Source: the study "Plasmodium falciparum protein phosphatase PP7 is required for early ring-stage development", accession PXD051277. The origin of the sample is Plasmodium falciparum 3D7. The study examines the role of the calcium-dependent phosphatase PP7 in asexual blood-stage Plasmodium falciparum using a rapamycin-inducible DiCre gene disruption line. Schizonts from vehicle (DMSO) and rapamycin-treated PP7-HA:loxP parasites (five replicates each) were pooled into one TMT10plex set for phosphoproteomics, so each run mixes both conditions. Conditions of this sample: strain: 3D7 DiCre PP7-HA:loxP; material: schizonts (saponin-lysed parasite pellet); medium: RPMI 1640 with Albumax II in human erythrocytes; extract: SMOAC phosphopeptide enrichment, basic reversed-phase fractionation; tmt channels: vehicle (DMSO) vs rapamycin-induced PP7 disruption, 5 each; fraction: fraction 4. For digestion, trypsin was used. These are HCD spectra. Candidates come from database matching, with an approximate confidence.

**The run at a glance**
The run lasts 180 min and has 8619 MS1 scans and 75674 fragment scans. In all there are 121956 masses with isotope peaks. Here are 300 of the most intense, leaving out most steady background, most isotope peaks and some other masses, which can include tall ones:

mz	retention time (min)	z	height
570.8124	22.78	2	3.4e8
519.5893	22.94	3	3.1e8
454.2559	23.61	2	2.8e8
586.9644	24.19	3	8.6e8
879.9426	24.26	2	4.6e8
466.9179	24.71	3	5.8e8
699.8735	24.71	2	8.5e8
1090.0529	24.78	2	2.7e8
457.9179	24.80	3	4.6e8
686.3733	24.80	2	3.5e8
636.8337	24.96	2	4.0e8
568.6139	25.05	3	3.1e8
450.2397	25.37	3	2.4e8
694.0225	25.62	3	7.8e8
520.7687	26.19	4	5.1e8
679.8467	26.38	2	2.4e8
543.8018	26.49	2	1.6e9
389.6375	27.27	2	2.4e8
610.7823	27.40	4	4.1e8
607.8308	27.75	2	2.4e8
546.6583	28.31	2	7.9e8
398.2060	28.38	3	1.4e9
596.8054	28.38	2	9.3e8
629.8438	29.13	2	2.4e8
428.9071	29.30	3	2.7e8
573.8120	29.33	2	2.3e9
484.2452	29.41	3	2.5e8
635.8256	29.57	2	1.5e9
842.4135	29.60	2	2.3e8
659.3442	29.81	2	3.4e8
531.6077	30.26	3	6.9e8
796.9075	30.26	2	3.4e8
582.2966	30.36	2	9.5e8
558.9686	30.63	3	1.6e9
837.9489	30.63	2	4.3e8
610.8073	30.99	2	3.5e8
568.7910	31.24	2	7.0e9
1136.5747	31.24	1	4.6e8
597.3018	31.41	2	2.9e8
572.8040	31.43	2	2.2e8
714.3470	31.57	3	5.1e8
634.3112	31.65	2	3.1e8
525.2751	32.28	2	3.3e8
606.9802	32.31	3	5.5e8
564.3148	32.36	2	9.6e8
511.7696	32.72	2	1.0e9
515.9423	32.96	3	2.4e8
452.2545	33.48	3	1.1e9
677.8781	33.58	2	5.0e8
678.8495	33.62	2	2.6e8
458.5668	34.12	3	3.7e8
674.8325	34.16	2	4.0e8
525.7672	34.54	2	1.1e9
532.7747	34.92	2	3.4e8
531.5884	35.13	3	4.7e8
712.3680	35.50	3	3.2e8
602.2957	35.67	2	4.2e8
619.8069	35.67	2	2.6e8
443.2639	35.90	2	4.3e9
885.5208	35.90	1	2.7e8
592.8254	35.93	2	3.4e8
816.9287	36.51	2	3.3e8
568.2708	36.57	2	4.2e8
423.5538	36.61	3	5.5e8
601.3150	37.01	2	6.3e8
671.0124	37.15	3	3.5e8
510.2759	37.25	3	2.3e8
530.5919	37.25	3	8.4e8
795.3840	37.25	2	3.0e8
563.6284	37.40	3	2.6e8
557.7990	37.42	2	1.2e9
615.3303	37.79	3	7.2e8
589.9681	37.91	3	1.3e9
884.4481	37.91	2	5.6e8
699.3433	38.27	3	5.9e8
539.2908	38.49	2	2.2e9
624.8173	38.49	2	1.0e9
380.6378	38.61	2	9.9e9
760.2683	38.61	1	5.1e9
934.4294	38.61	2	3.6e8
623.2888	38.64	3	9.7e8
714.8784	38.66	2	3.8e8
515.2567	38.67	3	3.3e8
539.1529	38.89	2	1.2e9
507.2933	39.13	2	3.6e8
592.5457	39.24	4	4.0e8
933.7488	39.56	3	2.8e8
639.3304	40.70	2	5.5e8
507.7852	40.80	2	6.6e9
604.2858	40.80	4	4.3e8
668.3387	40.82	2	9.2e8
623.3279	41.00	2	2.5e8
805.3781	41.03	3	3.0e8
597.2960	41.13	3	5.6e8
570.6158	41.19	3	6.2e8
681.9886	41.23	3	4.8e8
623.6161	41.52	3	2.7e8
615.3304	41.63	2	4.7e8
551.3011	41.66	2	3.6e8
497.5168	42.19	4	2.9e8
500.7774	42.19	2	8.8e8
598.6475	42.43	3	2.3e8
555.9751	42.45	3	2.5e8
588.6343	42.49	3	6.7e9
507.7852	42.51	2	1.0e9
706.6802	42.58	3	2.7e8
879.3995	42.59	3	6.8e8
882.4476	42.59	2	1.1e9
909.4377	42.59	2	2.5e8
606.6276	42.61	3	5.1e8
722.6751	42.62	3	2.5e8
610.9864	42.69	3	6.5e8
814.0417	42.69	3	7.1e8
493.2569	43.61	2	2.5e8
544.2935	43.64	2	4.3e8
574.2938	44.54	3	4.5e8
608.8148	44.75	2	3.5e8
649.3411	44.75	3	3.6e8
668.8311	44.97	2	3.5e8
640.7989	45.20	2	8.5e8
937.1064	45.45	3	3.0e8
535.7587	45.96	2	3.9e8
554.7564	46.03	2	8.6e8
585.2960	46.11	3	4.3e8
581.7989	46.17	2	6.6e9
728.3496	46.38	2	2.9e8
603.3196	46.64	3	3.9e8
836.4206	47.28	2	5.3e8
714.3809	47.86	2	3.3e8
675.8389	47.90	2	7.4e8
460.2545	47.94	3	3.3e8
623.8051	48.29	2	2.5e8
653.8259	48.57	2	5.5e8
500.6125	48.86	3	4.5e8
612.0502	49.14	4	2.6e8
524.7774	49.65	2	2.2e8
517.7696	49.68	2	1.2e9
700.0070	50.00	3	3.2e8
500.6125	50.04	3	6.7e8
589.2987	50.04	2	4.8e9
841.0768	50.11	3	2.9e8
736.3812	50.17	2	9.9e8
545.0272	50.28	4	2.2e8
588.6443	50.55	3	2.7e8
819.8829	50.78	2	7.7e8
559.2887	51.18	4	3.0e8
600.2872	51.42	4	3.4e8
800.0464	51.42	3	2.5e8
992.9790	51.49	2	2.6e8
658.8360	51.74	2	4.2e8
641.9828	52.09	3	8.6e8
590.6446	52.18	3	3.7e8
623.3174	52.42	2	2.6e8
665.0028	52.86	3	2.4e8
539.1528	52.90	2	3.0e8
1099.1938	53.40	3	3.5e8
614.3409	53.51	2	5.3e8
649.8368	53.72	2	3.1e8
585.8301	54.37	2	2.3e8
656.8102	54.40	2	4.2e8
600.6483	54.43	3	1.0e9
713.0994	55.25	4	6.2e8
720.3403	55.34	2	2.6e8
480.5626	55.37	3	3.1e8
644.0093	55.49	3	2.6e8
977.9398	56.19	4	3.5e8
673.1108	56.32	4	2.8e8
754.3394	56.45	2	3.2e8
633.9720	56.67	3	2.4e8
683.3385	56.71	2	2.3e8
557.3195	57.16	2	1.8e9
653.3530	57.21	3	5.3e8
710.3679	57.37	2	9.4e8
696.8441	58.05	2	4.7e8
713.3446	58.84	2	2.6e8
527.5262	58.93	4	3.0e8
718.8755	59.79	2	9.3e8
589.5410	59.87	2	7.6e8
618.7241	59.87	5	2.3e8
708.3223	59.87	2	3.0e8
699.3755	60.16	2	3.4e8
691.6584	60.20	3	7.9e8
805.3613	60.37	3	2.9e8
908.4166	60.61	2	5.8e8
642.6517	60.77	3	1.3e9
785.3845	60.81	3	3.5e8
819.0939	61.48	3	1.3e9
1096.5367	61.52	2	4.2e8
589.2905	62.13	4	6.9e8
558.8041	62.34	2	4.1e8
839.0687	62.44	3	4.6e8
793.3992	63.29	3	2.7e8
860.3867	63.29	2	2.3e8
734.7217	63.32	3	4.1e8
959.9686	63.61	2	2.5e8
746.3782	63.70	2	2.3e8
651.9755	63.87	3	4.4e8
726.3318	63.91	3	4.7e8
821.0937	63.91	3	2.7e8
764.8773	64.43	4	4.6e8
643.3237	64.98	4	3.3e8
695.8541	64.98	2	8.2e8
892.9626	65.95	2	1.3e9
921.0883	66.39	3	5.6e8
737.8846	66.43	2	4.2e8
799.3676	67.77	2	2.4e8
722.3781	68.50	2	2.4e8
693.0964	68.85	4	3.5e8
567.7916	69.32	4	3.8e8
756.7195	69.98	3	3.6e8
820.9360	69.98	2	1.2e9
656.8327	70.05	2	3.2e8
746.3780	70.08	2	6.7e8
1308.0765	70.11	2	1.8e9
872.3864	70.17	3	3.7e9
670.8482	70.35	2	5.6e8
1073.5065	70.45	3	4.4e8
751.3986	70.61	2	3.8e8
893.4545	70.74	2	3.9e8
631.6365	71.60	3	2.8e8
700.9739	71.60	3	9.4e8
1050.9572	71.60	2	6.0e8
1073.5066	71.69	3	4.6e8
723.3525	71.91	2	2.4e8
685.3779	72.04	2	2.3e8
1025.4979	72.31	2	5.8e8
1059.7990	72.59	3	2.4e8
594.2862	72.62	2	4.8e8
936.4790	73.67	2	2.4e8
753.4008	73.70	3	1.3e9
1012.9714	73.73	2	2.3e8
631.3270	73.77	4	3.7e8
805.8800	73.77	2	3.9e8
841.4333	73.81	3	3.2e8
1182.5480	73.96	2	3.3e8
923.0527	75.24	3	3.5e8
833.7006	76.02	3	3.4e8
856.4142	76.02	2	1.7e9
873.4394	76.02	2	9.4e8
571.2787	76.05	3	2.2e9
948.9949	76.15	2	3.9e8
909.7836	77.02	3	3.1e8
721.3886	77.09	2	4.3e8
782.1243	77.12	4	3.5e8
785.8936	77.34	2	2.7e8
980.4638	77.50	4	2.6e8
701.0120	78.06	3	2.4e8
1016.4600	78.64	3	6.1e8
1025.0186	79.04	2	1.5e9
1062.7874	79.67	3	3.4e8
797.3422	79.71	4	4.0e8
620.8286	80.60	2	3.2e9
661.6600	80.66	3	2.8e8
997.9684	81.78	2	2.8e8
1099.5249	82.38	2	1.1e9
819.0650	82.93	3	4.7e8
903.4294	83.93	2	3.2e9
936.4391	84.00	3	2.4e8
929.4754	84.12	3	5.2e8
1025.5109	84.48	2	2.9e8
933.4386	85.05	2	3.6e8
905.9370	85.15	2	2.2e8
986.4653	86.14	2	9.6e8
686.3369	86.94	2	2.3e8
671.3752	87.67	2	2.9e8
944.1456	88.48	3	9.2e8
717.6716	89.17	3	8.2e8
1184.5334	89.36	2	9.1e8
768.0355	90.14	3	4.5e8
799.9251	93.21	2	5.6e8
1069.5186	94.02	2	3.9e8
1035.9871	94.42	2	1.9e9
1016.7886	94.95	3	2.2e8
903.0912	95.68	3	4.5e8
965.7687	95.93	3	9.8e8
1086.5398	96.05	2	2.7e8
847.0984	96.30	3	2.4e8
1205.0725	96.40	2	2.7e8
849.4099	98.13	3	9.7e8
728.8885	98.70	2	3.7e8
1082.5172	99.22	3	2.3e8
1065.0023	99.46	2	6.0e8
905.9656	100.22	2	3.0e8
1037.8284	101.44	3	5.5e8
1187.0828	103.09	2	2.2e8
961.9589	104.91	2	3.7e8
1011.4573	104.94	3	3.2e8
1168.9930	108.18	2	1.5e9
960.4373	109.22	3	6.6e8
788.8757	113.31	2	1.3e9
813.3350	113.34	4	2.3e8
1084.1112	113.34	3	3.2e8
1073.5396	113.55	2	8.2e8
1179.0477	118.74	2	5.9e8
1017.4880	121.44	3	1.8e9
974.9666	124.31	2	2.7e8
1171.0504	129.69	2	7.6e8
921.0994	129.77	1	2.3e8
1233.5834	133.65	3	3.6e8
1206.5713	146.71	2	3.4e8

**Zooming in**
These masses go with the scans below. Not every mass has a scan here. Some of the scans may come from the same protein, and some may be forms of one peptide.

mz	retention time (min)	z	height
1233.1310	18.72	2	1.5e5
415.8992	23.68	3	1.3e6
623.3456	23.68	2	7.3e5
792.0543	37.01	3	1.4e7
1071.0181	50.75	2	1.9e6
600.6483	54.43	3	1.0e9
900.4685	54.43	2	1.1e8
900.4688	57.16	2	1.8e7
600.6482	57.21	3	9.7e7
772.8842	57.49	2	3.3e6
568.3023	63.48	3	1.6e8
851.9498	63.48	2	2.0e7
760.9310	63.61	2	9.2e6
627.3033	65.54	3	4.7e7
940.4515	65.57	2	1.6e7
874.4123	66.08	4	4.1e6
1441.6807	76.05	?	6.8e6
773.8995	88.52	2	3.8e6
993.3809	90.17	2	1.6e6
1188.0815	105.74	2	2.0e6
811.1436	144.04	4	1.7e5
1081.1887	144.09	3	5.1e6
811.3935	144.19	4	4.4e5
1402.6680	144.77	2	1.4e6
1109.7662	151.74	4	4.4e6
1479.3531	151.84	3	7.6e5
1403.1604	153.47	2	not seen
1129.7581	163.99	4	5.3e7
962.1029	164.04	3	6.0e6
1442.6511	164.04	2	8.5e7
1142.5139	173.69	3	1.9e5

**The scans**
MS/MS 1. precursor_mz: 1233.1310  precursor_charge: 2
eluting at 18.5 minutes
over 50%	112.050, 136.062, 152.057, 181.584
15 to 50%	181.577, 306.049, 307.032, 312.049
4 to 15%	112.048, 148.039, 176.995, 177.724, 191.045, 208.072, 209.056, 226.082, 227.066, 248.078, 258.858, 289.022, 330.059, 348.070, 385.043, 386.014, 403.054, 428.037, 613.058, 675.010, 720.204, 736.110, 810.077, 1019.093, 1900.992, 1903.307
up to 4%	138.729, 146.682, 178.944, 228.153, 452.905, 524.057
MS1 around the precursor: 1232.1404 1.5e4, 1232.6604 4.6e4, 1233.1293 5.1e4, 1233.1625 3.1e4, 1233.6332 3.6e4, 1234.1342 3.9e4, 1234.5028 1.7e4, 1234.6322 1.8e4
Fragment assignments: no ion series assigned
Leading candidate: not identified

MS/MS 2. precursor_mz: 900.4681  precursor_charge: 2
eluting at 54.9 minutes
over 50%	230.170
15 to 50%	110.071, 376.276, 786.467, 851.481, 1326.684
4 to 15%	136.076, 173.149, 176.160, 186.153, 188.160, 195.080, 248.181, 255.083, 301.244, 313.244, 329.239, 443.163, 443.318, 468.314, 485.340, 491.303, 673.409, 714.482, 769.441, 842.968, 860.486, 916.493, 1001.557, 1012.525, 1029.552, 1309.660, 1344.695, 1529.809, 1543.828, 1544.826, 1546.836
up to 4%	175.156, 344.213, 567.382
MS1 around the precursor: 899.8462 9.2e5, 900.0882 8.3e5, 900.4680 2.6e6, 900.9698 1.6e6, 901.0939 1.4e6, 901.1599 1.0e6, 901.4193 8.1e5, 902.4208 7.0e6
Fragment assignments: y_1 (376.28) | y_2 (491.30) | b_1 (329.24) | b_2 (485.34) | b_5 (786.47) | b_7 (1029.55) | y_4-H3PO4 (673.41) | y_6-H3PO4 (916.49) | b_2-NH3 (468.31) | b_3-NH3 (567.38) | b_5-NH3 (769.44) | b_7-NH3 (1012.53) | b_10-H3PO4 (1326.68) | a_1 (301.24) | a_7 (1001.56) | precursor-H3PO4++ (851.48) | intact tag (230.17)
Leading candidate: [TMT6plex]-VRVSDNELS[Phospho]DK[TMT6plex]
Certainty: confident, 99%
Close rivals: n/a

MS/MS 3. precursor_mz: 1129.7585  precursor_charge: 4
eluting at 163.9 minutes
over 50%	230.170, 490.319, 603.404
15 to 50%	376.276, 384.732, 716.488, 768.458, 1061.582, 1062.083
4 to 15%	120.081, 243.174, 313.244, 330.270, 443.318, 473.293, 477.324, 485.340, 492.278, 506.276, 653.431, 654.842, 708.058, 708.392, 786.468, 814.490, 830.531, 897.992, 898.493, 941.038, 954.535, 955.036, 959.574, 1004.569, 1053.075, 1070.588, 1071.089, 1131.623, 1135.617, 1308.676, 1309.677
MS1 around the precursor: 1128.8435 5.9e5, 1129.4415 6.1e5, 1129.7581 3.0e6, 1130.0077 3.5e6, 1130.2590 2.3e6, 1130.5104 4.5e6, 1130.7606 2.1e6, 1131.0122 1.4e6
Fragment assignments: y_1 (376.28) | y_2 (490.32) | y_3 (603.40) | y_4 (716.49) | y_5 (830.53) | y_6 (959.57) | y_8 (1131.62) | b_2 (485.34) | b_2++ (243.17) | y_2-NH3 (473.29) | b_4-H3PO4 (653.43) | b_5-H3PO4 (768.46) | b_5-H3PO4++ (384.73) | b_7-H3PO4++ (506.28) | F immonium (120.08) | intact tag (230.17)
Leading candidate: [TMT6plex]-VRVS[Phospho]DNELS[Phospho]DK[TMT6plex]ELVDFLS[Phospho]EDS[Phospho]DNGDENLLNK[TMT6plex]
Certainty: probable, 85%
Close rivals: something else, unlikely, 15%

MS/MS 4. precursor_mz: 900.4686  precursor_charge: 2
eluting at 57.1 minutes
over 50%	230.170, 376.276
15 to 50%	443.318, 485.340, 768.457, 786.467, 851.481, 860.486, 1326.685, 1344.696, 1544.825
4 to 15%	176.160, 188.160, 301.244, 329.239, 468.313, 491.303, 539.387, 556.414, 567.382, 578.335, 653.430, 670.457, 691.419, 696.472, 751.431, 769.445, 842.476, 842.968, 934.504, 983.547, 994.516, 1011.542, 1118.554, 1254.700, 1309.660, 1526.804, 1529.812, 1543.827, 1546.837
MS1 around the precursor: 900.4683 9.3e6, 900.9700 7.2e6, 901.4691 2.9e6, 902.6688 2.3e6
The same precursor as scan 2, but 2 min later. A modification may sit on another residue here, which would move the fragments between the two sites. Shared peaks include scan 2's b_1, b_2, y_1 and y_2.
Fragment assignments: y_1 (376.28) | y_2 (491.30) | y_3 (578.34) | y_4 (691.42) | y_6 (934.50) | b_1 (329.24) | b_2 (485.34) | y_8-H3PO4 (1118.55) | b_2-NH3 (468.31) | b_3-NH3 (567.38) | b_4-H3PO4 (653.43) | b_5-H3PO4 (768.46) | b_7-H3PO4 (1011.54) | b_10-H3PO4 (1326.69) | a_1 (301.24) | a_3 (556.41) | precursor-H3PO4++ (851.48) | intact tag (230.17)
Leading candidate: [TMT6plex]-VRVS[Phospho]DNELSDK[TMT6plex]
Certainty: confident, 99%
Close rivals: n/a

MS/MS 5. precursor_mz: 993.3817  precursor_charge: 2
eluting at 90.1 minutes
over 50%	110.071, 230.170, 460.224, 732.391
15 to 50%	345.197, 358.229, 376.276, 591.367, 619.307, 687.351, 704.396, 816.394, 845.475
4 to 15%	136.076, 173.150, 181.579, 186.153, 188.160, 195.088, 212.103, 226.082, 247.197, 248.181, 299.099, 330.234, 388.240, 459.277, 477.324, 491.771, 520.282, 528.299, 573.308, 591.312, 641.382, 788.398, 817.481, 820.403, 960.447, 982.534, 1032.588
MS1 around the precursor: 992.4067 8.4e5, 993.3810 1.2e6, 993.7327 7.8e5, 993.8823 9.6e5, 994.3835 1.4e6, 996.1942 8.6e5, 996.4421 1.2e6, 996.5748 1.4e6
Fragment assignments: b_1 (358.23) | b_2 (459.28) | b_3 (619.31) | b_4 (732.39) | b_5 (845.48) | b_6 (982.53) | b_7++ (520.28) | a_1 (330.23) | a_3 (591.31) | a_4 (704.40) | a_5 (817.48) | H immonium (110.07) | Y immonium (136.08) | intact tag (230.17)
Leading candidate: [TMT6plex]-QTC[Carbamidomethyl]LLHGYS[Phospho]DNS[Phospho]DS
Certainty: possible, 60%
Close rivals: [TMT6plex]-QTC[Carbamidomethyl]LLHGY[Phospho]S[Phospho]DNSDS, unlikely, 15%; [TMT6plex]-QTC[Carbamidomethyl]LLHGY[Phospho]SDNS[Phospho]DS, unlikely, 15%

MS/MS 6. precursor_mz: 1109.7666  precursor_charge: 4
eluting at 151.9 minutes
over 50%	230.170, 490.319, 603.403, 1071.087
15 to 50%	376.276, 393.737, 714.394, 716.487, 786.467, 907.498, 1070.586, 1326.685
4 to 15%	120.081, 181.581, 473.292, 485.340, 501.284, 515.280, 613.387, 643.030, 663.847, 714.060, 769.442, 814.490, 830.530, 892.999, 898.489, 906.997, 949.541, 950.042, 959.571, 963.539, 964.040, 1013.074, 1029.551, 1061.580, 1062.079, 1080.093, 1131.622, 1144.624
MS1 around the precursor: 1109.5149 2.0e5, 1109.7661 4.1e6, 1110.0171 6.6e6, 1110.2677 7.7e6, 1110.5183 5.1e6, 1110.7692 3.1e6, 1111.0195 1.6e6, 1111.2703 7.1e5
Against scan 3, the neutral mass is about 79.97 Da lighter. Recurring here: scan 3's b_2, y_1, y_2, y_3, y_4, y_5, y_6 and y_8.
Fragment assignments: y_1 (376.28) | y_2 (490.32) | y_3 (603.40) | y_4 (716.49) | y_5 (830.53) | y_6 (959.57) | y_8 (1131.62) | b_2 (485.34) | b_5 (786.47) | b_5++ (393.74) | b_7 (1029.55) | b_7++ (515.28) | y_2-NH3 (473.29) | b_5-NH3 (769.44) | b_10-H3PO4 (1326.69) | b_10-H3PO4++ (663.85) | b_12-H3PO4++ (907.00) | b_13-H3PO4++ (963.54) | b_14-H3PO4++ (1013.07) | b_15-H3PO4++ (1070.59) | F immonium (120.08) | intact tag (230.17) | b_12-H3PO4++ iso1 (907.50) | b_13-H3PO4++ iso1 (964.04) | b_15-H3PO4++ iso1 (1071.09)
Leading candidate: [TMT6plex]-VRVSDNELS[Phospho]DK[TMT6plex]ELVDFLS[Phospho]EDS[Phospho]DNGDENLLNK[TMT6plex]
Certainty: probable, 95%
Close rivals: n/a

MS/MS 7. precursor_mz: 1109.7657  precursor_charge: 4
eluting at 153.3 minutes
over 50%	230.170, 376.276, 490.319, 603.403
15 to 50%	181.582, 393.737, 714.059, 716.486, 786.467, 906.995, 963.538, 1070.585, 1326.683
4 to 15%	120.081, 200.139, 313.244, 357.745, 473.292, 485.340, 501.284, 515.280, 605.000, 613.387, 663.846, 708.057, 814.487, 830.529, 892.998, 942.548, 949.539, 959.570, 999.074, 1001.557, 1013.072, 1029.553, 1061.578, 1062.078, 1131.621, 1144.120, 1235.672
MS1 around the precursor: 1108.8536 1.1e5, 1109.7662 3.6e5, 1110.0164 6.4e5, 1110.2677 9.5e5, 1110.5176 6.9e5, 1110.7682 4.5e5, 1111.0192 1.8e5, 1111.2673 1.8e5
The same precursor as scan 6. The peaks in common include scan 6's b_7++, y_1, y_2, y_3, y_4, y_5, y_6 and y_8.
Fragment assignments: y_1 (376.28) | y_2 (490.32) | y_3 (603.40) | y_4 (716.49) | y_5 (830.53) | y_6 (959.57) | y_8 (1131.62) | b_2 (485.34) | b_5 (786.47) | b_5++ (393.74) | b_7 (1029.55) | b_7++ (515.28) | y_2-NH3 (473.29) | y_6-NH3 (942.55) | b_10-H3PO4 (1326.68) | b_10-H3PO4++ (663.85) | b_12-H3PO4++ (907.00) | b_13-H3PO4++ (963.54) | b_14-H3PO4++ (1013.07) | b_15-H3PO4++ (1070.59) | b_16-H3PO4++ (1144.12) | a_7 (1001.56) | F immonium (120.08) | intact tag (230.17)
Leading candidate: [TMT6plex]-VRVSDNELS[Phospho]DK[TMT6plex]ELVDFLS[Phospho]EDS[Phospho]DNGDENLLNK[TMT6plex]
Certainty: probable, 95%
Close rivals: n/a

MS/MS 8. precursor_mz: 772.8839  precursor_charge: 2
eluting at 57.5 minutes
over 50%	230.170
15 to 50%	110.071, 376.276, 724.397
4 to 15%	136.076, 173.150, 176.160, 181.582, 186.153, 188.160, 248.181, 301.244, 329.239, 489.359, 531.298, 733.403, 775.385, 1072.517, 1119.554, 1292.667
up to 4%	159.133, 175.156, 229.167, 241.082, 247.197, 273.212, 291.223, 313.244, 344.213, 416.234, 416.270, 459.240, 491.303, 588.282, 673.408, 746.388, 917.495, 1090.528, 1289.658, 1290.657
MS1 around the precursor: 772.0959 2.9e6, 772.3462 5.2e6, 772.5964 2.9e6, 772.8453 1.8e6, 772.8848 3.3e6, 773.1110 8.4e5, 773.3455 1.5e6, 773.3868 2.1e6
Compared with scan 2, this peptide measures about 255.17 Da lighter. Shared peaks include scan 2's b_1, y_1 and y_2. Shifted by that mass: that scan's b_5 to 531.30 (b_3 here).
Fragment assignments: y_1 (376.28) | y_2 (491.30) | b_1 (329.24) | b_2 (416.27) | b_3 (531.30) | y_4-H3PO4 (673.41) | a_1 (301.24) | intact tag (230.17)
Leading candidate: [TMT6plex]-VSDNELS[Phospho]DK[TMT6plex]
Certainty: confident, 99%
Close rivals: n/a

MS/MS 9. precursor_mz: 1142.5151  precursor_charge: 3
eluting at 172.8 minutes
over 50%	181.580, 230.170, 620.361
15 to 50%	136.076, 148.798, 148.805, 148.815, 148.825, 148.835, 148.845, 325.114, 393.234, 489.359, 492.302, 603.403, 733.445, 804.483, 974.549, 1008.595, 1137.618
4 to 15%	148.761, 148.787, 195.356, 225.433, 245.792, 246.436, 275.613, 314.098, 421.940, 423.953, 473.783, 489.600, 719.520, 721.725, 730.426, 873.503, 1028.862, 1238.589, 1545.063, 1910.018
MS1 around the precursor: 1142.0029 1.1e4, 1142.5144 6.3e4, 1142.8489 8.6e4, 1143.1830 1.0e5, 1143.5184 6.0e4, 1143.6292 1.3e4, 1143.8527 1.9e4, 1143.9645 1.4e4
Fragment assignments: y_2 (489.36) | y_3 (603.40) | y_6 (1008.60) | b_1 (393.23) | b_2 (492.30) | b_3 (620.36) | b_4 (733.45) | b_5 (804.48) | b_6-H3PO4 (873.50) | b_7-H3PO4 (974.55) | b_8-H3PO4 (1137.62) | Y immonium (136.08) | intact tag (230.17)
Leading candidate: [TMT6plex]-YVQLAS[Phospho]TYLS[Phospho]AS[Phospho]DEYEQYELNK[TMT6plex]I
Certainty: unlikely, 30%
Close rivals: [TMT6plex]-YVQLAS[Phospho]TYLS[Phospho]ASDEY[Phospho]EQYELNK[TMT6plex]I, unlikely, 20%; [TMT6plex]-YVQLAS[Phospho]TYLSAS[Phospho]DEY[Phospho]EQYELNK[TMT6plex]I, unlikely, 15%; [TMT6plex]-YVQLAST[Phospho]YLS[Phospho]AS[Phospho]DEYEQYELNK[TMT6plex]I, unlikely, 10%; something else, unlikely, 25%

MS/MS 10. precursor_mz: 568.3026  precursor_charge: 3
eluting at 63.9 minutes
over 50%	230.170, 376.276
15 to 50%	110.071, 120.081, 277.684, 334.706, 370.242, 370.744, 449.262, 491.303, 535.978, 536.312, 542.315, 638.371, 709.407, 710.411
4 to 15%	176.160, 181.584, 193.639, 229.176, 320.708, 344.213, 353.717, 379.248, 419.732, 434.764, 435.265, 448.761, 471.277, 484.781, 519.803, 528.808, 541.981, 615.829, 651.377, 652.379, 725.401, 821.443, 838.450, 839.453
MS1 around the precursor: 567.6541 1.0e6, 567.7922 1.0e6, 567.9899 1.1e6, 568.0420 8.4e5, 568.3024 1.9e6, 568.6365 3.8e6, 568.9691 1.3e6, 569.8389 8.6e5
Fragment assignments: y_1 (376.28) | y_2 (491.30) | y_3 (638.37) | y_4 (709.41) | y_5 (838.45) | y_5++ (419.73) | b_1++ (193.64) | b_3-H3PO4++ (277.68) | b_4-H3PO4++ (334.71) | b_6-H3PO4++ (448.76) | F immonium (120.08) | intact tag (230.17)
Leading candidate: [TMT6plex]-RVS[Phospho]NVEAFDK[TMT6plex]
Certainty: confident, 99%
Close rivals: n/a

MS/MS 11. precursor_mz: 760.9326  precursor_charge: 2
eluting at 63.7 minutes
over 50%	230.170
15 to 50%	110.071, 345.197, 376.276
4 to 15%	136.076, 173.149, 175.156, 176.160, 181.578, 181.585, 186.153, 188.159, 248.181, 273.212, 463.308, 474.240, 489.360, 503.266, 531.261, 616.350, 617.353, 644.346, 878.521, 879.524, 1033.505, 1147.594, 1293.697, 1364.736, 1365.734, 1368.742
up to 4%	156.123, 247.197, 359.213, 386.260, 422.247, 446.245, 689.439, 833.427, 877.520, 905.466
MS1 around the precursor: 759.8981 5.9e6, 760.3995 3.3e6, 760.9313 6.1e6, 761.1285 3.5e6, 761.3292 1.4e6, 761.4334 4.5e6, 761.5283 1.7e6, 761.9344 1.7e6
Fragment assignments: y_1 (376.28) | y_2 (489.36) | y_4 (689.44) | y_6 (877.52) | b_1 (345.20) | b_2 (474.24) | b_3 (531.26) | b_4 (644.35) | a_2 (446.25) | a_3 (503.27) | a_4 (616.35) | intact tag (230.17)
Leading candidate: [TMT6plex]-DEGISTAELK[TMT6plex]
Certainty: confident, 99%
Close rivals: n/a

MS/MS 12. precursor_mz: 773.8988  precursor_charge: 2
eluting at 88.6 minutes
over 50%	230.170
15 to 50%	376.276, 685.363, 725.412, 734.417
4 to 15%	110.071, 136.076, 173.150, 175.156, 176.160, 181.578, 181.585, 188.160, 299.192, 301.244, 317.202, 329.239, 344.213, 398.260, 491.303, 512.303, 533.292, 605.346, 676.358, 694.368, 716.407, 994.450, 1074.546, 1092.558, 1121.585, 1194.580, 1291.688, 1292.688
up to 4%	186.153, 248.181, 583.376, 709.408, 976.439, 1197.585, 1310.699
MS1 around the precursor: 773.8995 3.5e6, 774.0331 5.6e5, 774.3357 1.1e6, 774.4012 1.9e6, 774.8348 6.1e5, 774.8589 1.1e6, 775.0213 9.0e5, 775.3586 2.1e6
Compared with scan 10, the neutral mass is about 156.10 Da lighter. Shared peaks include that scan's y_1, y_2 and y_4.
Fragment assignments: y_1 (376.28) | y_2 (491.30) | y_4 (709.41) | b_1 (329.24) | b_2-H3PO4 (398.26) | b_3-H3PO4 (512.30) | a_1 (301.24) | intact tag (230.17)
Leading candidate: [TMT6plex]-VS[Phospho]NVEAFDK[TMT6plex]
Certainty: confident, 99%
Close rivals: n/a

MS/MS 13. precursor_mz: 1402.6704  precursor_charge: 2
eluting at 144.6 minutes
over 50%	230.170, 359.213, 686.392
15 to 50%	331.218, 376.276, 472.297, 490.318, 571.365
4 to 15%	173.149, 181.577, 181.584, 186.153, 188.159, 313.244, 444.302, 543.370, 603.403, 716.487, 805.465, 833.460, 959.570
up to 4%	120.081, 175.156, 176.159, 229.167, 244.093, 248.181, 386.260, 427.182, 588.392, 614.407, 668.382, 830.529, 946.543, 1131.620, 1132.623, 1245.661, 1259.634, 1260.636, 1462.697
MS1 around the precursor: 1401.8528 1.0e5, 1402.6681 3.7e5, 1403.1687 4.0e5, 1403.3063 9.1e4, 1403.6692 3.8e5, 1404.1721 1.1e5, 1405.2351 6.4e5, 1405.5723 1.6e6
Relative to scan 7, this peptide measures about 1631.71 Da lighter. Shared peaks include that scan's y_1, y_2, y_3, y_4, y_5, y_6 and y_8.
Fragment assignments: y_1 (376.28) | y_2 (490.32) | y_3 (603.40) | y_4 (716.49) | y_5 (830.53) | y_6 (959.57) | y_8 (1131.62) | y_9 (1245.66) | b_1 (359.21) | b_2 (472.30) | b_3 (571.37) | b_4 (686.39) | b_5 (833.46) | b_6 (946.54) | b_4-H2O (668.38) | b_9-H3PO4 (1259.63) | a_1 (331.22) | a_2 (444.30) | a_3 (543.37) | a_5 (805.47) | EN internal (244.09) | F immonium (120.08) | intact tag (230.17) | y_8 iso1 (1132.62) | b_9-H3PO4 iso1 (1260.64)
Leading candidate: [TMT6plex]-ELVDFLS[Phospho]EDSDNGDENLLNK[TMT6plex]
Certainty: likely, 70%
Close rivals: [TMT6plex]-ELVDFLSEDS[Phospho]DNGDENLLNK[TMT6plex], unlikely, 30%

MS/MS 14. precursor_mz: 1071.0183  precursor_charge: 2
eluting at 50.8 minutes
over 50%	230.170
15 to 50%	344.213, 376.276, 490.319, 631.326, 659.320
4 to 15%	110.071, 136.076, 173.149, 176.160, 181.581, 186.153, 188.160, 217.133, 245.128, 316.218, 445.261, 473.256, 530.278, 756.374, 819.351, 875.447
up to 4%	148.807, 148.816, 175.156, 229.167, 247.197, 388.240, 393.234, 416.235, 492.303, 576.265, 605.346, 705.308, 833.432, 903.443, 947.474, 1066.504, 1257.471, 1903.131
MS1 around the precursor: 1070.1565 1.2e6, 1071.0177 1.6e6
Fragment assignments: y_1 (376.28) | y_2 (490.32) | y_3 (605.35) | y_5 (833.43) | y_6 (947.47) | b_1 (344.21) | b_2 (473.26) | b_3 (530.28) | b_4 (659.32) | b_5 (756.37) | b_6 (903.44) | b_7 (1066.50) | a_1 (316.22) | a_2 (445.26) | a_4 (631.33) | a_6 (875.45) | Y immonium (136.08) | intact tag (230.17)
Leading candidate: [TMT6plex]-NEGEPFYQNNNDNK[TMT6plex]
Certainty: confident, 99%
Close rivals: n/a

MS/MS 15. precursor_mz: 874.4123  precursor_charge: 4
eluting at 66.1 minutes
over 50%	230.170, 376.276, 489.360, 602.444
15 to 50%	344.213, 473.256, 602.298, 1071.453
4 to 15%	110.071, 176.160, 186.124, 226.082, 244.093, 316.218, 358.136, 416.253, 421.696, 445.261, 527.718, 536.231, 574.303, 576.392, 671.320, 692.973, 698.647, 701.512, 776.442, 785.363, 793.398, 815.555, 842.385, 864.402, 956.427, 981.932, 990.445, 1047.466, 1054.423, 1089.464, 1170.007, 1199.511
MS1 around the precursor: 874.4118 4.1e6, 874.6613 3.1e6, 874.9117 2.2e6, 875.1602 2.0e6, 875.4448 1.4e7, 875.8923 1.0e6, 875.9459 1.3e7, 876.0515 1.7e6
Fragment assignments: no ion series assigned
Leading candidate: no peptide assigned

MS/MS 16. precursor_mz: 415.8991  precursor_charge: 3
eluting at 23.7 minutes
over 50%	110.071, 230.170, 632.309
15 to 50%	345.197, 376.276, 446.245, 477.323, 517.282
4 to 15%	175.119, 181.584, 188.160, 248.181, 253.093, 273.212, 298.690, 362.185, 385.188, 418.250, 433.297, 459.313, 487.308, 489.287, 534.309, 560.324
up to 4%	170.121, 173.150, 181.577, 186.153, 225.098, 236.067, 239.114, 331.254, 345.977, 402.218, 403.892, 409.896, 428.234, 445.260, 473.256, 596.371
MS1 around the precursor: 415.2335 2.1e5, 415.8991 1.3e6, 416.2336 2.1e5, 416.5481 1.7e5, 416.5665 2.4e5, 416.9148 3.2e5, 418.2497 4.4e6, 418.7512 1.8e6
Fragment assignments: y_1 (376.28) | y_2 (477.32) | b_1 (345.20) | b_2 (446.25) | b_3 (517.28) | b_4 (632.31) | b_5++ (385.19) | y_2-H2O (459.31) | y_3-H2O (596.37) | y_3-H2O++ (298.69) | b_2-H2O (428.23) | a_2 (418.25) | a_3 (489.29) | precursor-H2O+++ (409.90) | DH-CO internal (225.10) | HT internal (239.11) | DH internal (253.09) | H immonium (110.07) | intact tag (230.17)
Leading candidate: [TMT6plex]-DTADHTK[TMT6plex]
Certainty: confident, 99%
Close rivals: n/a

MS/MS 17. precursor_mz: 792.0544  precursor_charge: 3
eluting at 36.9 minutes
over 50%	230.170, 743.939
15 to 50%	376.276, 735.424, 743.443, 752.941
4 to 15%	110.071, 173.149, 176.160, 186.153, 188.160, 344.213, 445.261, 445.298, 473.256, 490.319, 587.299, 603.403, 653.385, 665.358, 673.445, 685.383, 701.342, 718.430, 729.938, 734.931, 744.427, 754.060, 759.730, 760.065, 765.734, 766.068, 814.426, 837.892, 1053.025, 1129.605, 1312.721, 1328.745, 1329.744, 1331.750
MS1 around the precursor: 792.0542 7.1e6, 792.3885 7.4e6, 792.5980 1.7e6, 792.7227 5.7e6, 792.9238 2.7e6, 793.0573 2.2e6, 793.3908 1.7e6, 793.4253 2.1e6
Fragment assignments: y_1 (376.28) | y_2 (490.32) | y_3 (603.40) | y_4 (718.43) | b_1 (344.21) | b_2 (473.26) | b_3 (587.30) | b_4 (701.34) | a_2 (445.26) | intact tag (230.17)
Leading candidate: [TMT6plex]-NENNSS[Phospho]DK[TMT6plex]NDDINK[TMT6plex]
Certainty: possible, 50%
Close rivals: [TMT6plex]-NENNS[Phospho]SDK[TMT6plex]NDDINK[TMT6plex], possible, 45%

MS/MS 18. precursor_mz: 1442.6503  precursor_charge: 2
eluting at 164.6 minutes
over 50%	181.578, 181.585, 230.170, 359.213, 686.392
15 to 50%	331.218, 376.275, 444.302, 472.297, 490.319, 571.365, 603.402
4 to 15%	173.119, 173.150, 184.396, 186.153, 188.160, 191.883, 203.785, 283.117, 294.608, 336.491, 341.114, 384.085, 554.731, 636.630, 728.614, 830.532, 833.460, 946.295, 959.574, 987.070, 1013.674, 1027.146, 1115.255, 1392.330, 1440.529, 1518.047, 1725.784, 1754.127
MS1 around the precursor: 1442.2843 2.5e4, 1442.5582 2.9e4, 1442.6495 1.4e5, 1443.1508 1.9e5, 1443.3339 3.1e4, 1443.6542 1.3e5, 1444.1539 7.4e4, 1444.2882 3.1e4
Against scan 7, the neutral mass is about 1551.75 Da lighter. Shared peaks include that scan's y_1, y_2, y_3, y_5 and y_6.
Fragment assignments: y_1 (376.28) | y_2 (490.32) | y_3 (603.40) | y_5 (830.53) | y_6 (959.57) | b_1 (359.21) | b_2 (472.30) | b_3 (571.37) | b_4 (686.39) | b_5 (833.46) | a_1 (331.22) | a_2 (444.30) | intact tag (230.17)
Leading candidate: [TMT6plex]-ELVDFLS[Phospho]EDS[Phospho]DNGDENLLNK[TMT6plex]
Certainty: confident, 99%
Close rivals: n/a

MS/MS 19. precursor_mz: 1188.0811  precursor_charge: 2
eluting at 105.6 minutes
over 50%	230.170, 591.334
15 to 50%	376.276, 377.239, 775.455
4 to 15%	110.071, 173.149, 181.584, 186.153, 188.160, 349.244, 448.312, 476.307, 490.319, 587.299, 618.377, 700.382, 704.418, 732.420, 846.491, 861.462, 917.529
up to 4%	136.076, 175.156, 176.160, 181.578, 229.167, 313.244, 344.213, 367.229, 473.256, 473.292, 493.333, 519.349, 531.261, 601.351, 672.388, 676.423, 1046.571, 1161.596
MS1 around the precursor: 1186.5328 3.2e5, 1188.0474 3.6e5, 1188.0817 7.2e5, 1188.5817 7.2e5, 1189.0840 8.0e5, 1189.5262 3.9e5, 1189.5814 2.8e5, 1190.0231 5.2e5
Fragment assignments: y_1 (376.28) | y_2 (490.32) | y_3 (618.38) | y_4 (732.42) | y_5 (861.46) | b_1 (377.24) | b_2 (476.31) | b_3 (591.33) | b_4 (704.42) | b_5 (775.46) | b_6 (846.49) | b_7 (917.53) | b_8 (1046.57) | b_9 (1161.60) | y_2-NH3 (473.29) | y_3-NH3 (601.35) | a_1 (349.24) | a_2 (448.31) | a_4 (676.42) | intact tag (230.17)
Leading candidate: [TMT6plex]-FVDIAAAEDS[Phospho]SVENQNK[TMT6plex]
Certainty: possible, 60%
Close rivals: [TMT6plex]-FVDIAAAEDSS[Phospho]VENQNK[TMT6plex], possible, 40%

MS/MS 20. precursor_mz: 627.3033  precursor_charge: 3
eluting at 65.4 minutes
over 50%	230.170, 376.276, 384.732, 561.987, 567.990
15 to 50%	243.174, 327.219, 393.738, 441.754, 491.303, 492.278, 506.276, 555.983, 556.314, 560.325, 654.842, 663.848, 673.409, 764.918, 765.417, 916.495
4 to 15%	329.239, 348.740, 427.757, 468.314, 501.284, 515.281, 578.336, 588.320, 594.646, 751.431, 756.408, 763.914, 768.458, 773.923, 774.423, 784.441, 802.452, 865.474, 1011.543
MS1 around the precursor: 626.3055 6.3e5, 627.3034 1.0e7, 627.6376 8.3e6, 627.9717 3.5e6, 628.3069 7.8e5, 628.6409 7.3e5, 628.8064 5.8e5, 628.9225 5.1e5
Compared with scan 4, the neutral mass is about 79.97 Da heavier. Shared peaks include scan 4's b_1, y_1 and y_2.
Fragment assignments: y_1 (376.28) | y_2 (491.30) | b_1 (329.24) | b_2++ (243.17) | y_3-H3PO4 (560.33) | y_4-H3PO4 (673.41) | y_5-H3PO4 (802.45) | y_6-H3PO4 (916.50) | b_2-NH3 (468.31) | b_4-H3PO4++ (327.22) | b_5-H3PO4 (768.46) | b_5-H3PO4++ (384.73) | b_6-H3PO4++ (441.75) | b_7-H3PO4 (1011.54) | b_7-H3PO4++ (506.28) | precursor-H3PO4+++ (594.65) | intact tag (230.17)
Leading candidate: [TMT6plex]-VRVS[Phospho]DNELS[Phospho]DK[TMT6plex]
Certainty: confident, 99%
Close rivals: n/a

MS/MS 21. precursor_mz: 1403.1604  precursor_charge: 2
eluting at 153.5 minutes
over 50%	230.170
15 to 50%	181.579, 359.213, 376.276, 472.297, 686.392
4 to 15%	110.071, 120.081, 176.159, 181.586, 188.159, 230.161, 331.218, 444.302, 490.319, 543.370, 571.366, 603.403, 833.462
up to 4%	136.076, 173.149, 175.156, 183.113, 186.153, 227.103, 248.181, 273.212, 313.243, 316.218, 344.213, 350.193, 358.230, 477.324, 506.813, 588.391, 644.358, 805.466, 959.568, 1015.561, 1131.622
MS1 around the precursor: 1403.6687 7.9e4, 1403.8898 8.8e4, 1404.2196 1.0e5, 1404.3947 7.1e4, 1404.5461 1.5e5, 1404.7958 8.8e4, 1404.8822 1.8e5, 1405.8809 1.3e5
Compared with scan 18, the neutral mass is about 78.98 Da lighter. Shared peaks include scan 18's b_2, b_3, b_4, b_5, y_1, y_2, y_3 and y_6.
Fragment assignments: y_1 (376.28) | y_2 (490.32) | y_3 (603.40) | y_6 (959.57) | y_8 (1131.62) | b_1 (359.21) | b_2 (472.30) | b_3 (571.37) | b_4 (686.39) | b_5 (833.46) | b_7-H3PO4 (1015.56) | a_1 (331.22) | a_2 (444.30) | a_3 (543.37) | a_5 (805.47) | F immonium (120.08) | intact tag (230.17)
Leading candidate: [TMT6plex]-ELVDFLS[Phospho]EDSDN[Deamidated]GDENLLNK[TMT6plex]
Certainty: probable, 85%
Close rivals: something else, unlikely, 15%

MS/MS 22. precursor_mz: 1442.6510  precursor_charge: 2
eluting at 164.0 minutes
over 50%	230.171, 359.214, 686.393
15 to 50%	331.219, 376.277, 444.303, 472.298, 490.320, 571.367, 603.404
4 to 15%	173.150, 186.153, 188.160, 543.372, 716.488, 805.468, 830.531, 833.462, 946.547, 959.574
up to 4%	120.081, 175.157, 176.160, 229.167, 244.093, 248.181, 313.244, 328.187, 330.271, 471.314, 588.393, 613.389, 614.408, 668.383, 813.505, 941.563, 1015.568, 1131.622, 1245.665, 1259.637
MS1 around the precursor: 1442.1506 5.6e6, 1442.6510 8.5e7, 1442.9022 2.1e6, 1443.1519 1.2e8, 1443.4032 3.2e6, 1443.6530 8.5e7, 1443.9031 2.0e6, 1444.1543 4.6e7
Same precursor as scan 18. Recurring here: scan 18's b_3, b_4, b_5, y_1, y_2, y_3, y_5 and y_6.
Fragment assignments: y_1 (376.28) | y_2 (490.32) | y_3 (603.40) | y_4 (716.49) | y_5 (830.53) | y_6 (959.57) | y_8 (1131.62) | y_9 (1245.67) | b_1 (359.21) | b_2 (472.30) | b_3 (571.37) | b_4 (686.39) | b_5 (833.46) | b_6 (946.55) | y_5-NH3 (813.51) | y_6-H2O (941.56) | b_4-H2O (668.38) | b_7-H3PO4 (1015.57) | b_9-H3PO4 (1259.64) | a_1 (331.22) | a_2 (444.30) | a_3 (543.37) | a_5 (805.47) | EN internal (244.09) | LVD internal (328.19) | F immonium (120.08) | intact tag (230.17)
Leading candidate: [TMT6plex]-ELVDFLS[Phospho]EDS[Phospho]DNGDENLLNK[TMT6plex]
Certainty: confident, 99%
Close rivals: n/a

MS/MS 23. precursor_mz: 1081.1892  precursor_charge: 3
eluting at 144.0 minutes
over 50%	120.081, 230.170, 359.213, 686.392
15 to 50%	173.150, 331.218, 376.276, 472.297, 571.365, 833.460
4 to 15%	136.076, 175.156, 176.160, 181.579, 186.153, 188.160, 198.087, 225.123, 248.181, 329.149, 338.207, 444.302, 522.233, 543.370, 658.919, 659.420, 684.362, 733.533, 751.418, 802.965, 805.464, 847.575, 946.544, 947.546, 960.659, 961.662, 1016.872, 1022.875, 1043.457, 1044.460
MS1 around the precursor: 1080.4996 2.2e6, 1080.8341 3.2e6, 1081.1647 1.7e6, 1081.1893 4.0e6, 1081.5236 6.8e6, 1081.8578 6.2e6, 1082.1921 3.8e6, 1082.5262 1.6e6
Compared with scan 22, the neutral mass is about 357.26 Da heavier. Recurring here: that scan's b_1, b_2, b_3, b_4, b_5, b_6 and y_1. Shifted by that mass: that scan's y_2 to 847.58 (y_3 here), y_3 to 960.66 (y_4 here).
Fragment assignments: y_1 (376.28) | y_2 (733.53) | y_3 (847.58) | y_4 (960.66) | y_7++ (658.92) | b_1 (359.21) | b_2 (472.30) | b_3 (571.37) | b_4 (686.39) | b_5 (833.46) | b_6 (946.54) | a_1 (331.22) | a_2 (444.30) | a_3 (543.37) | a_5 (805.46) | F immonium (120.08) | intact tag (230.17) | y_4 iso1 (961.66)
Leading candidate: [TMT6plex]-ELVDFLS[Phospho]EDS[Phospho]DNGDENLLNK[TMT6plex]K[TMT6plex]
Certainty: confident, 99%
Close rivals: n/a

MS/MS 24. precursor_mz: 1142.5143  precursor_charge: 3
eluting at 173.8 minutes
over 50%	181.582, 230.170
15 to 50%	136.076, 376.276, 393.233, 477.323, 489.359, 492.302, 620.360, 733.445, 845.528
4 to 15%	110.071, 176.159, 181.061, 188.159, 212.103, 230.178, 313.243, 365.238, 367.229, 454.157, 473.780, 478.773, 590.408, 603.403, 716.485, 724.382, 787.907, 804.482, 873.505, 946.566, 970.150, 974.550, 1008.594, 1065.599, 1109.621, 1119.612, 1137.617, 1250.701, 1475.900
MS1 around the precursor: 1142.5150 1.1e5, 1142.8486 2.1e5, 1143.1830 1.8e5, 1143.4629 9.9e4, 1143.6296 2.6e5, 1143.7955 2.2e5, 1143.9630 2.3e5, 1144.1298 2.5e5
Fragment assignments: y_2 (489.36) | y_3 (603.40) | y_4 (716.49) | y_5 (845.53) | y_6 (1008.59) | b_1 (393.23) | b_2 (492.30) | b_3 (620.36) | b_4 (733.45) | b_5 (804.48) | b_6-H3PO4 (873.51) | b_7-H3PO4 (974.55) | b_8-H3PO4 (1137.62) | b_9-H3PO4 (1250.70) | a_1 (365.24) | Y immonium (136.08) | intact tag (230.17)
Leading candidate: [TMT6plex]-YVQLAS[Phospho]TYLS[Phospho]AS[Phospho]DEYEQYELNK[TMT6plex]I
Certainty: unlikely, 35%
Close rivals: [TMT6plex]-YVQLAS[Phospho]TYLSAS[Phospho]DEY[Phospho]EQYELNK[TMT6plex]I, unlikely, 20%; [TMT6plex]-YVQLAS[Phospho]TYLS[Phospho]ASDEY[Phospho]EQYELNK[TMT6plex]I, unlikely, 15%; [TMT6plex]-YVQLAST[Phospho]YLS[Phospho]AS[Phospho]DEYEQYELNK[TMT6plex]I, unlikely, 10%; something else, unlikely, 20%

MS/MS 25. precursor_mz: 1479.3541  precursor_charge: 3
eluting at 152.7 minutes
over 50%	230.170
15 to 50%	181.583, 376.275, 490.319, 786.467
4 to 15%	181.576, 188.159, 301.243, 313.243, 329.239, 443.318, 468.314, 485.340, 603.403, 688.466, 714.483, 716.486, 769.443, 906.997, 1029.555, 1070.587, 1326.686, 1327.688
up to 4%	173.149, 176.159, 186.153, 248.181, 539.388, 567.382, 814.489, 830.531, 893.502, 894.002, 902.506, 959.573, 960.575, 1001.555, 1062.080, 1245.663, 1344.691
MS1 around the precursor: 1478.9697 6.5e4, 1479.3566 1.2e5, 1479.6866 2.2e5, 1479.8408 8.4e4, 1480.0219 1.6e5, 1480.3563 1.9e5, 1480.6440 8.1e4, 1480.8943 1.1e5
Same neutral mass as scan 6, at another charge. Recurring here: that scan's b_5, b_7, y_1, y_2, y_3, y_4, y_5 and y_6.
Fragment assignments: y_1 (376.28) | y_2 (490.32) | y_3 (603.40) | y_4 (716.49) | y_5 (830.53) | y_6 (959.57) | y_9 (1245.66) | b_1 (329.24) | b_2 (485.34) | b_5 (786.47) | b_7 (1029.56) | b_2-NH3 (468.31) | b_3-NH3 (567.38) | b_5-NH3 (769.44) | b_10-H3PO4 (1326.69) | b_12-H3PO4++ (907.00) | b_15-H3PO4++ (1070.59) | a_1 (301.24) | a_7 (1001.56) | intact tag (230.17) | y_6 iso1 (960.58) | b_10-H3PO4 iso1 (1327.69)
Leading candidate: [TMT6plex]-VRVSDNELS[Phospho]DK[TMT6plex]ELVDFLS[Phospho]EDS[Phospho]DNGDENLLNK[TMT6plex]
Certainty: probable, 90%
Close rivals: n/a

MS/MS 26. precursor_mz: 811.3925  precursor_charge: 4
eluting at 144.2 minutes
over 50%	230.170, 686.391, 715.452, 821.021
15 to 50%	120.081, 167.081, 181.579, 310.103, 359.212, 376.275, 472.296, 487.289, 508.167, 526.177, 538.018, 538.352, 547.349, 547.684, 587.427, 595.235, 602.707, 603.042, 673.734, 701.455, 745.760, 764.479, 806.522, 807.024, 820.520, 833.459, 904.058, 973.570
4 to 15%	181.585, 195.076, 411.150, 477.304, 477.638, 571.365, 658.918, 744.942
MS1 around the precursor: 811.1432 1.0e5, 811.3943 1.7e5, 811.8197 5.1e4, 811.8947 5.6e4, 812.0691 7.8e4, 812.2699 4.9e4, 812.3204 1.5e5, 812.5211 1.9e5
Fragment assignments: y_1 (376.28) | y_7++ (658.92) | y_9++ (744.94) | b_1 (359.21) | b_2 (472.30) | b_3 (571.37) | b_4 (686.39) | b_5 (833.46) | F immonium (120.08) | intact tag (230.17)
Leading candidate: [TMT6plex]-ELVDFLS[Phospho]EDS[Phospho]DNGDENLLNK[TMT6plex]K[TMT6plex] selected as M+1
Certainty: likely, 65%
Close rivals: [TMT6plex]-ELVDFLS[Phospho]EDS[Phospho]DN[Deamidated]GDENLLNK[TMT6plex]K[TMT6plex], unlikely, 25%

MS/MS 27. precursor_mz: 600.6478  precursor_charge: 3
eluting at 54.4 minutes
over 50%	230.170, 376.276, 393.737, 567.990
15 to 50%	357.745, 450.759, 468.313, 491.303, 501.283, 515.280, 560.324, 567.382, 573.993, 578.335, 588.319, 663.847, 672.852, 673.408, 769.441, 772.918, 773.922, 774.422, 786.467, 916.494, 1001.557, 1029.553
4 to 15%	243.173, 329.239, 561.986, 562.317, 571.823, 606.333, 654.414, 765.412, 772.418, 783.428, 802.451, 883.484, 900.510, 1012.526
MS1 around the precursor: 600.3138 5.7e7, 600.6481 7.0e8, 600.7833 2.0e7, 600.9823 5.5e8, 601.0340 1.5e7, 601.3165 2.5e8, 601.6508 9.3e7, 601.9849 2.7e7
The same neutral mass as scan 2, in a different charge state. The peaks in common include scan 2's b_1, b_5, b_7, y_1 and y_2.
Fragment assignments: y_1 (376.28) | y_2 (491.30) | b_1 (329.24) | b_2++ (243.17) | b_5 (786.47) | b_5++ (393.74) | b_6 (900.51) | b_6++ (450.76) | b_7 (1029.55) | b_7++ (515.28) | b_8++ (571.82) | y_3-H3PO4 (560.32) | y_4-H3PO4 (673.41) | y_5-H3PO4 (802.45) | y_6-H3PO4 (916.49) | b_2-NH3 (468.31) | b_3-NH3 (567.38) | b_4-NH3 (654.41) | b_5-NH3 (769.44) | b_6-NH3 (883.48) | b_7-NH3 (1012.53) | b_9-H3PO4++ (606.33) | b_10-H3PO4++ (663.85) | a_7 (1001.56) | precursor-H3PO4+++ (567.99) | intact tag (230.17)
Leading candidate: [TMT6plex]-VRVSDNELS[Phospho]DK[TMT6plex]
Certainty: confident, 99%
Close rivals: n/a

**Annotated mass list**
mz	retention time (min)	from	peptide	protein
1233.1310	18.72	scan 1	unknown	-
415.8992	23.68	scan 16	[TMT6plex]-DTADHTK[TMT6plex]	MyoA
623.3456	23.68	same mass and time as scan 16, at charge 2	[TMT6plex]-DTADHTK[TMT6plex]	MyoA
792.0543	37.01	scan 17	[TMT6plex]-NENNSS[Phospho]DK[TMT6plex]NDDINK[TMT6plex] (site uncertain)	Uncharacterized protein (Q8IJW8)
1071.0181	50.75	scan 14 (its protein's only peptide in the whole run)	[TMT6plex]-NEGEPFYQNNNDNK[TMT6plex]	Protein YIPF (Q8IKB7) (rests on one peptide)
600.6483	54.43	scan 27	[TMT6plex]-VRVSDNELS[Phospho]DK[TMT6plex]	Eukaryotic translation initiation factor 3 subunit B (Q8I3T1)
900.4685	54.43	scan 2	[TMT6plex]-VRVSDNELS[Phospho]DK[TMT6plex]	Eukaryotic translation initiation factor 3 subunit B (Q8I3T1)
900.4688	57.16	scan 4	[TMT6plex]-VRVS[Phospho]DNELSDK[TMT6plex]	Eukaryotic translation initiation factor 3 subunit B (Q8I3T1)
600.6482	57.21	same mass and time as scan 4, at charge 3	[TMT6plex]-VRVS[Phospho]DNELSDK[TMT6plex]	Eukaryotic translation initiation factor 3 subunit B (Q8I3T1)
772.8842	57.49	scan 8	[TMT6plex]-VSDNELS[Phospho]DK[TMT6plex]	Eukaryotic translation initiation factor 3 subunit B (Q8I3T1)
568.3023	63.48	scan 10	[TMT6plex]-RVS[Phospho]NVEAFDK[TMT6plex]	MyoA
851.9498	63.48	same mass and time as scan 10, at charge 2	[TMT6plex]-RVS[Phospho]NVEAFDK[TMT6plex]	MyoA
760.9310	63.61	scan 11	[TMT6plex]-DEGISTAELK[TMT6plex]	MyoA
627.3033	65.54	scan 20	[TMT6plex]-VRVS[Phospho]DNELS[Phospho]DK[TMT6plex]	Eukaryotic translation initiation factor 3 subunit B (Q8I3T1)
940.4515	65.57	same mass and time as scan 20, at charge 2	[TMT6plex]-VRVS[Phospho]DNELS[Phospho]DK[TMT6plex]	Eukaryotic translation initiation factor 3 subunit B (Q8I3T1)
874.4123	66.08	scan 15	unknown	-
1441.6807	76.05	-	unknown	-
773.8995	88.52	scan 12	[TMT6plex]-VS[Phospho]NVEAFDK[TMT6plex]	MyoA
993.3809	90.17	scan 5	[TMT6plex]-QTC[Carbamidomethyl]LLHGYS[Phospho]DNS[Phospho]DS (site uncertain)	Uncharacterized protein (Q8IJW8)
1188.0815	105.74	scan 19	[TMT6plex]-FVDIAAAEDS[Phospho]SVENQNK[TMT6plex] (site uncertain)	MyoA
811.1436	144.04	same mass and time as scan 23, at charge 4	[TMT6plex]-ELVDFLS[Phospho]EDS[Phospho]DNGDENLLNK[TMT6plex]K[TMT6plex]	Eukaryotic translation initiation factor 3 subunit B (Q8I3T1)
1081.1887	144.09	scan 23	[TMT6plex]-ELVDFLS[Phospho]EDS[Phospho]DNGDENLLNK[TMT6plex]K[TMT6plex]	Eukaryotic translation initiation factor 3 subunit B (Q8I3T1)
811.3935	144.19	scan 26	[TMT6plex]-ELVDFLS[Phospho]EDS[Phospho]DNGDENLLNK[TMT6plex]K[TMT6plex] selected as M+1 (uncertain)	Eukaryotic translation initiation factor 3 subunit B (Q8I3T1)
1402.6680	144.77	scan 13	[TMT6plex]-ELVDFLS[Phospho]EDSDNGDENLLNK[TMT6plex] (site uncertain)	Eukaryotic translation initiation factor 3 subunit B (Q8I3T1)
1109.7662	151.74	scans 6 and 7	[TMT6plex]-VRVSDNELS[Phospho]DK[TMT6plex]ELVDFLS[Phospho]EDS[Phospho]DNGDENLLNK[TMT6plex]	Eukaryotic translation initiation factor 3 subunit B (Q8I3T1)
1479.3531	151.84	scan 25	[TMT6plex]-VRVSDNELS[Phospho]DK[TMT6plex]ELVDFLS[Phospho]EDS[Phospho]DNGDENLLNK[TMT6plex]	Eukaryotic translation initiation factor 3 subunit B (Q8I3T1)
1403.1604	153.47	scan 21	[TMT6plex]-ELVDFLS[Phospho]EDSDN[Deamidated]GDENLLNK[TMT6plex]	Eukaryotic translation initiation factor 3 subunit B (Q8I3T1)
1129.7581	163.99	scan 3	[TMT6plex]-VRVS[Phospho]DNELS[Phospho]DK[TMT6plex]ELVDFLS[Phospho]EDS[Phospho]DNGDENLLNK[TMT6plex]	Eukaryotic translation initiation factor 3 subunit B (Q8I3T1)
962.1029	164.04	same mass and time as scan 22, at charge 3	[TMT6plex]-ELVDFLS[Phospho]EDS[Phospho]DNGDENLLNK[TMT6plex]	Eukaryotic translation initiation factor 3 subunit B (Q8I3T1)
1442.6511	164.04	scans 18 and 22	[TMT6plex]-ELVDFLS[Phospho]EDS[Phospho]DNGDENLLNK[TMT6plex]	Eukaryotic translation initiation factor 3 subunit B (Q8I3T1)
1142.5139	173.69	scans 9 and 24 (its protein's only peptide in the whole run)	[TMT6plex]-YVQLAS[Phospho]TYLS[Phospho]AS[Phospho]DEYEQYELNK[TMT6plex]I (site uncertain)	Uncharacterized protein (O77359) (rests on one peptide)

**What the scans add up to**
- Scans 2, 3, 4, 6, 7, 8, 13, 18, 20, 21, 22, 23, 25, 26 and 27: 5 peptides of Eukaryotic translation initiation factor 3 subunit B (PF3D7_0517700, Q8I3T1). These scans cover residues 2-33 of its 716 residues.
- Scans 5 and 17: 2 peptides of Uncharacterized protein (PF3D7_1007400, Q8IJW8). These scans cover residues 175-188 and 206-219 of its 219 residues.
- Scans 10, 11, 12, 16 and 19: 5 peptides of Myosin-A (MyoA, Q8IDR3). These scans cover residues 17-26, 156-162, 511-520 and 718-734 of its 818 residues.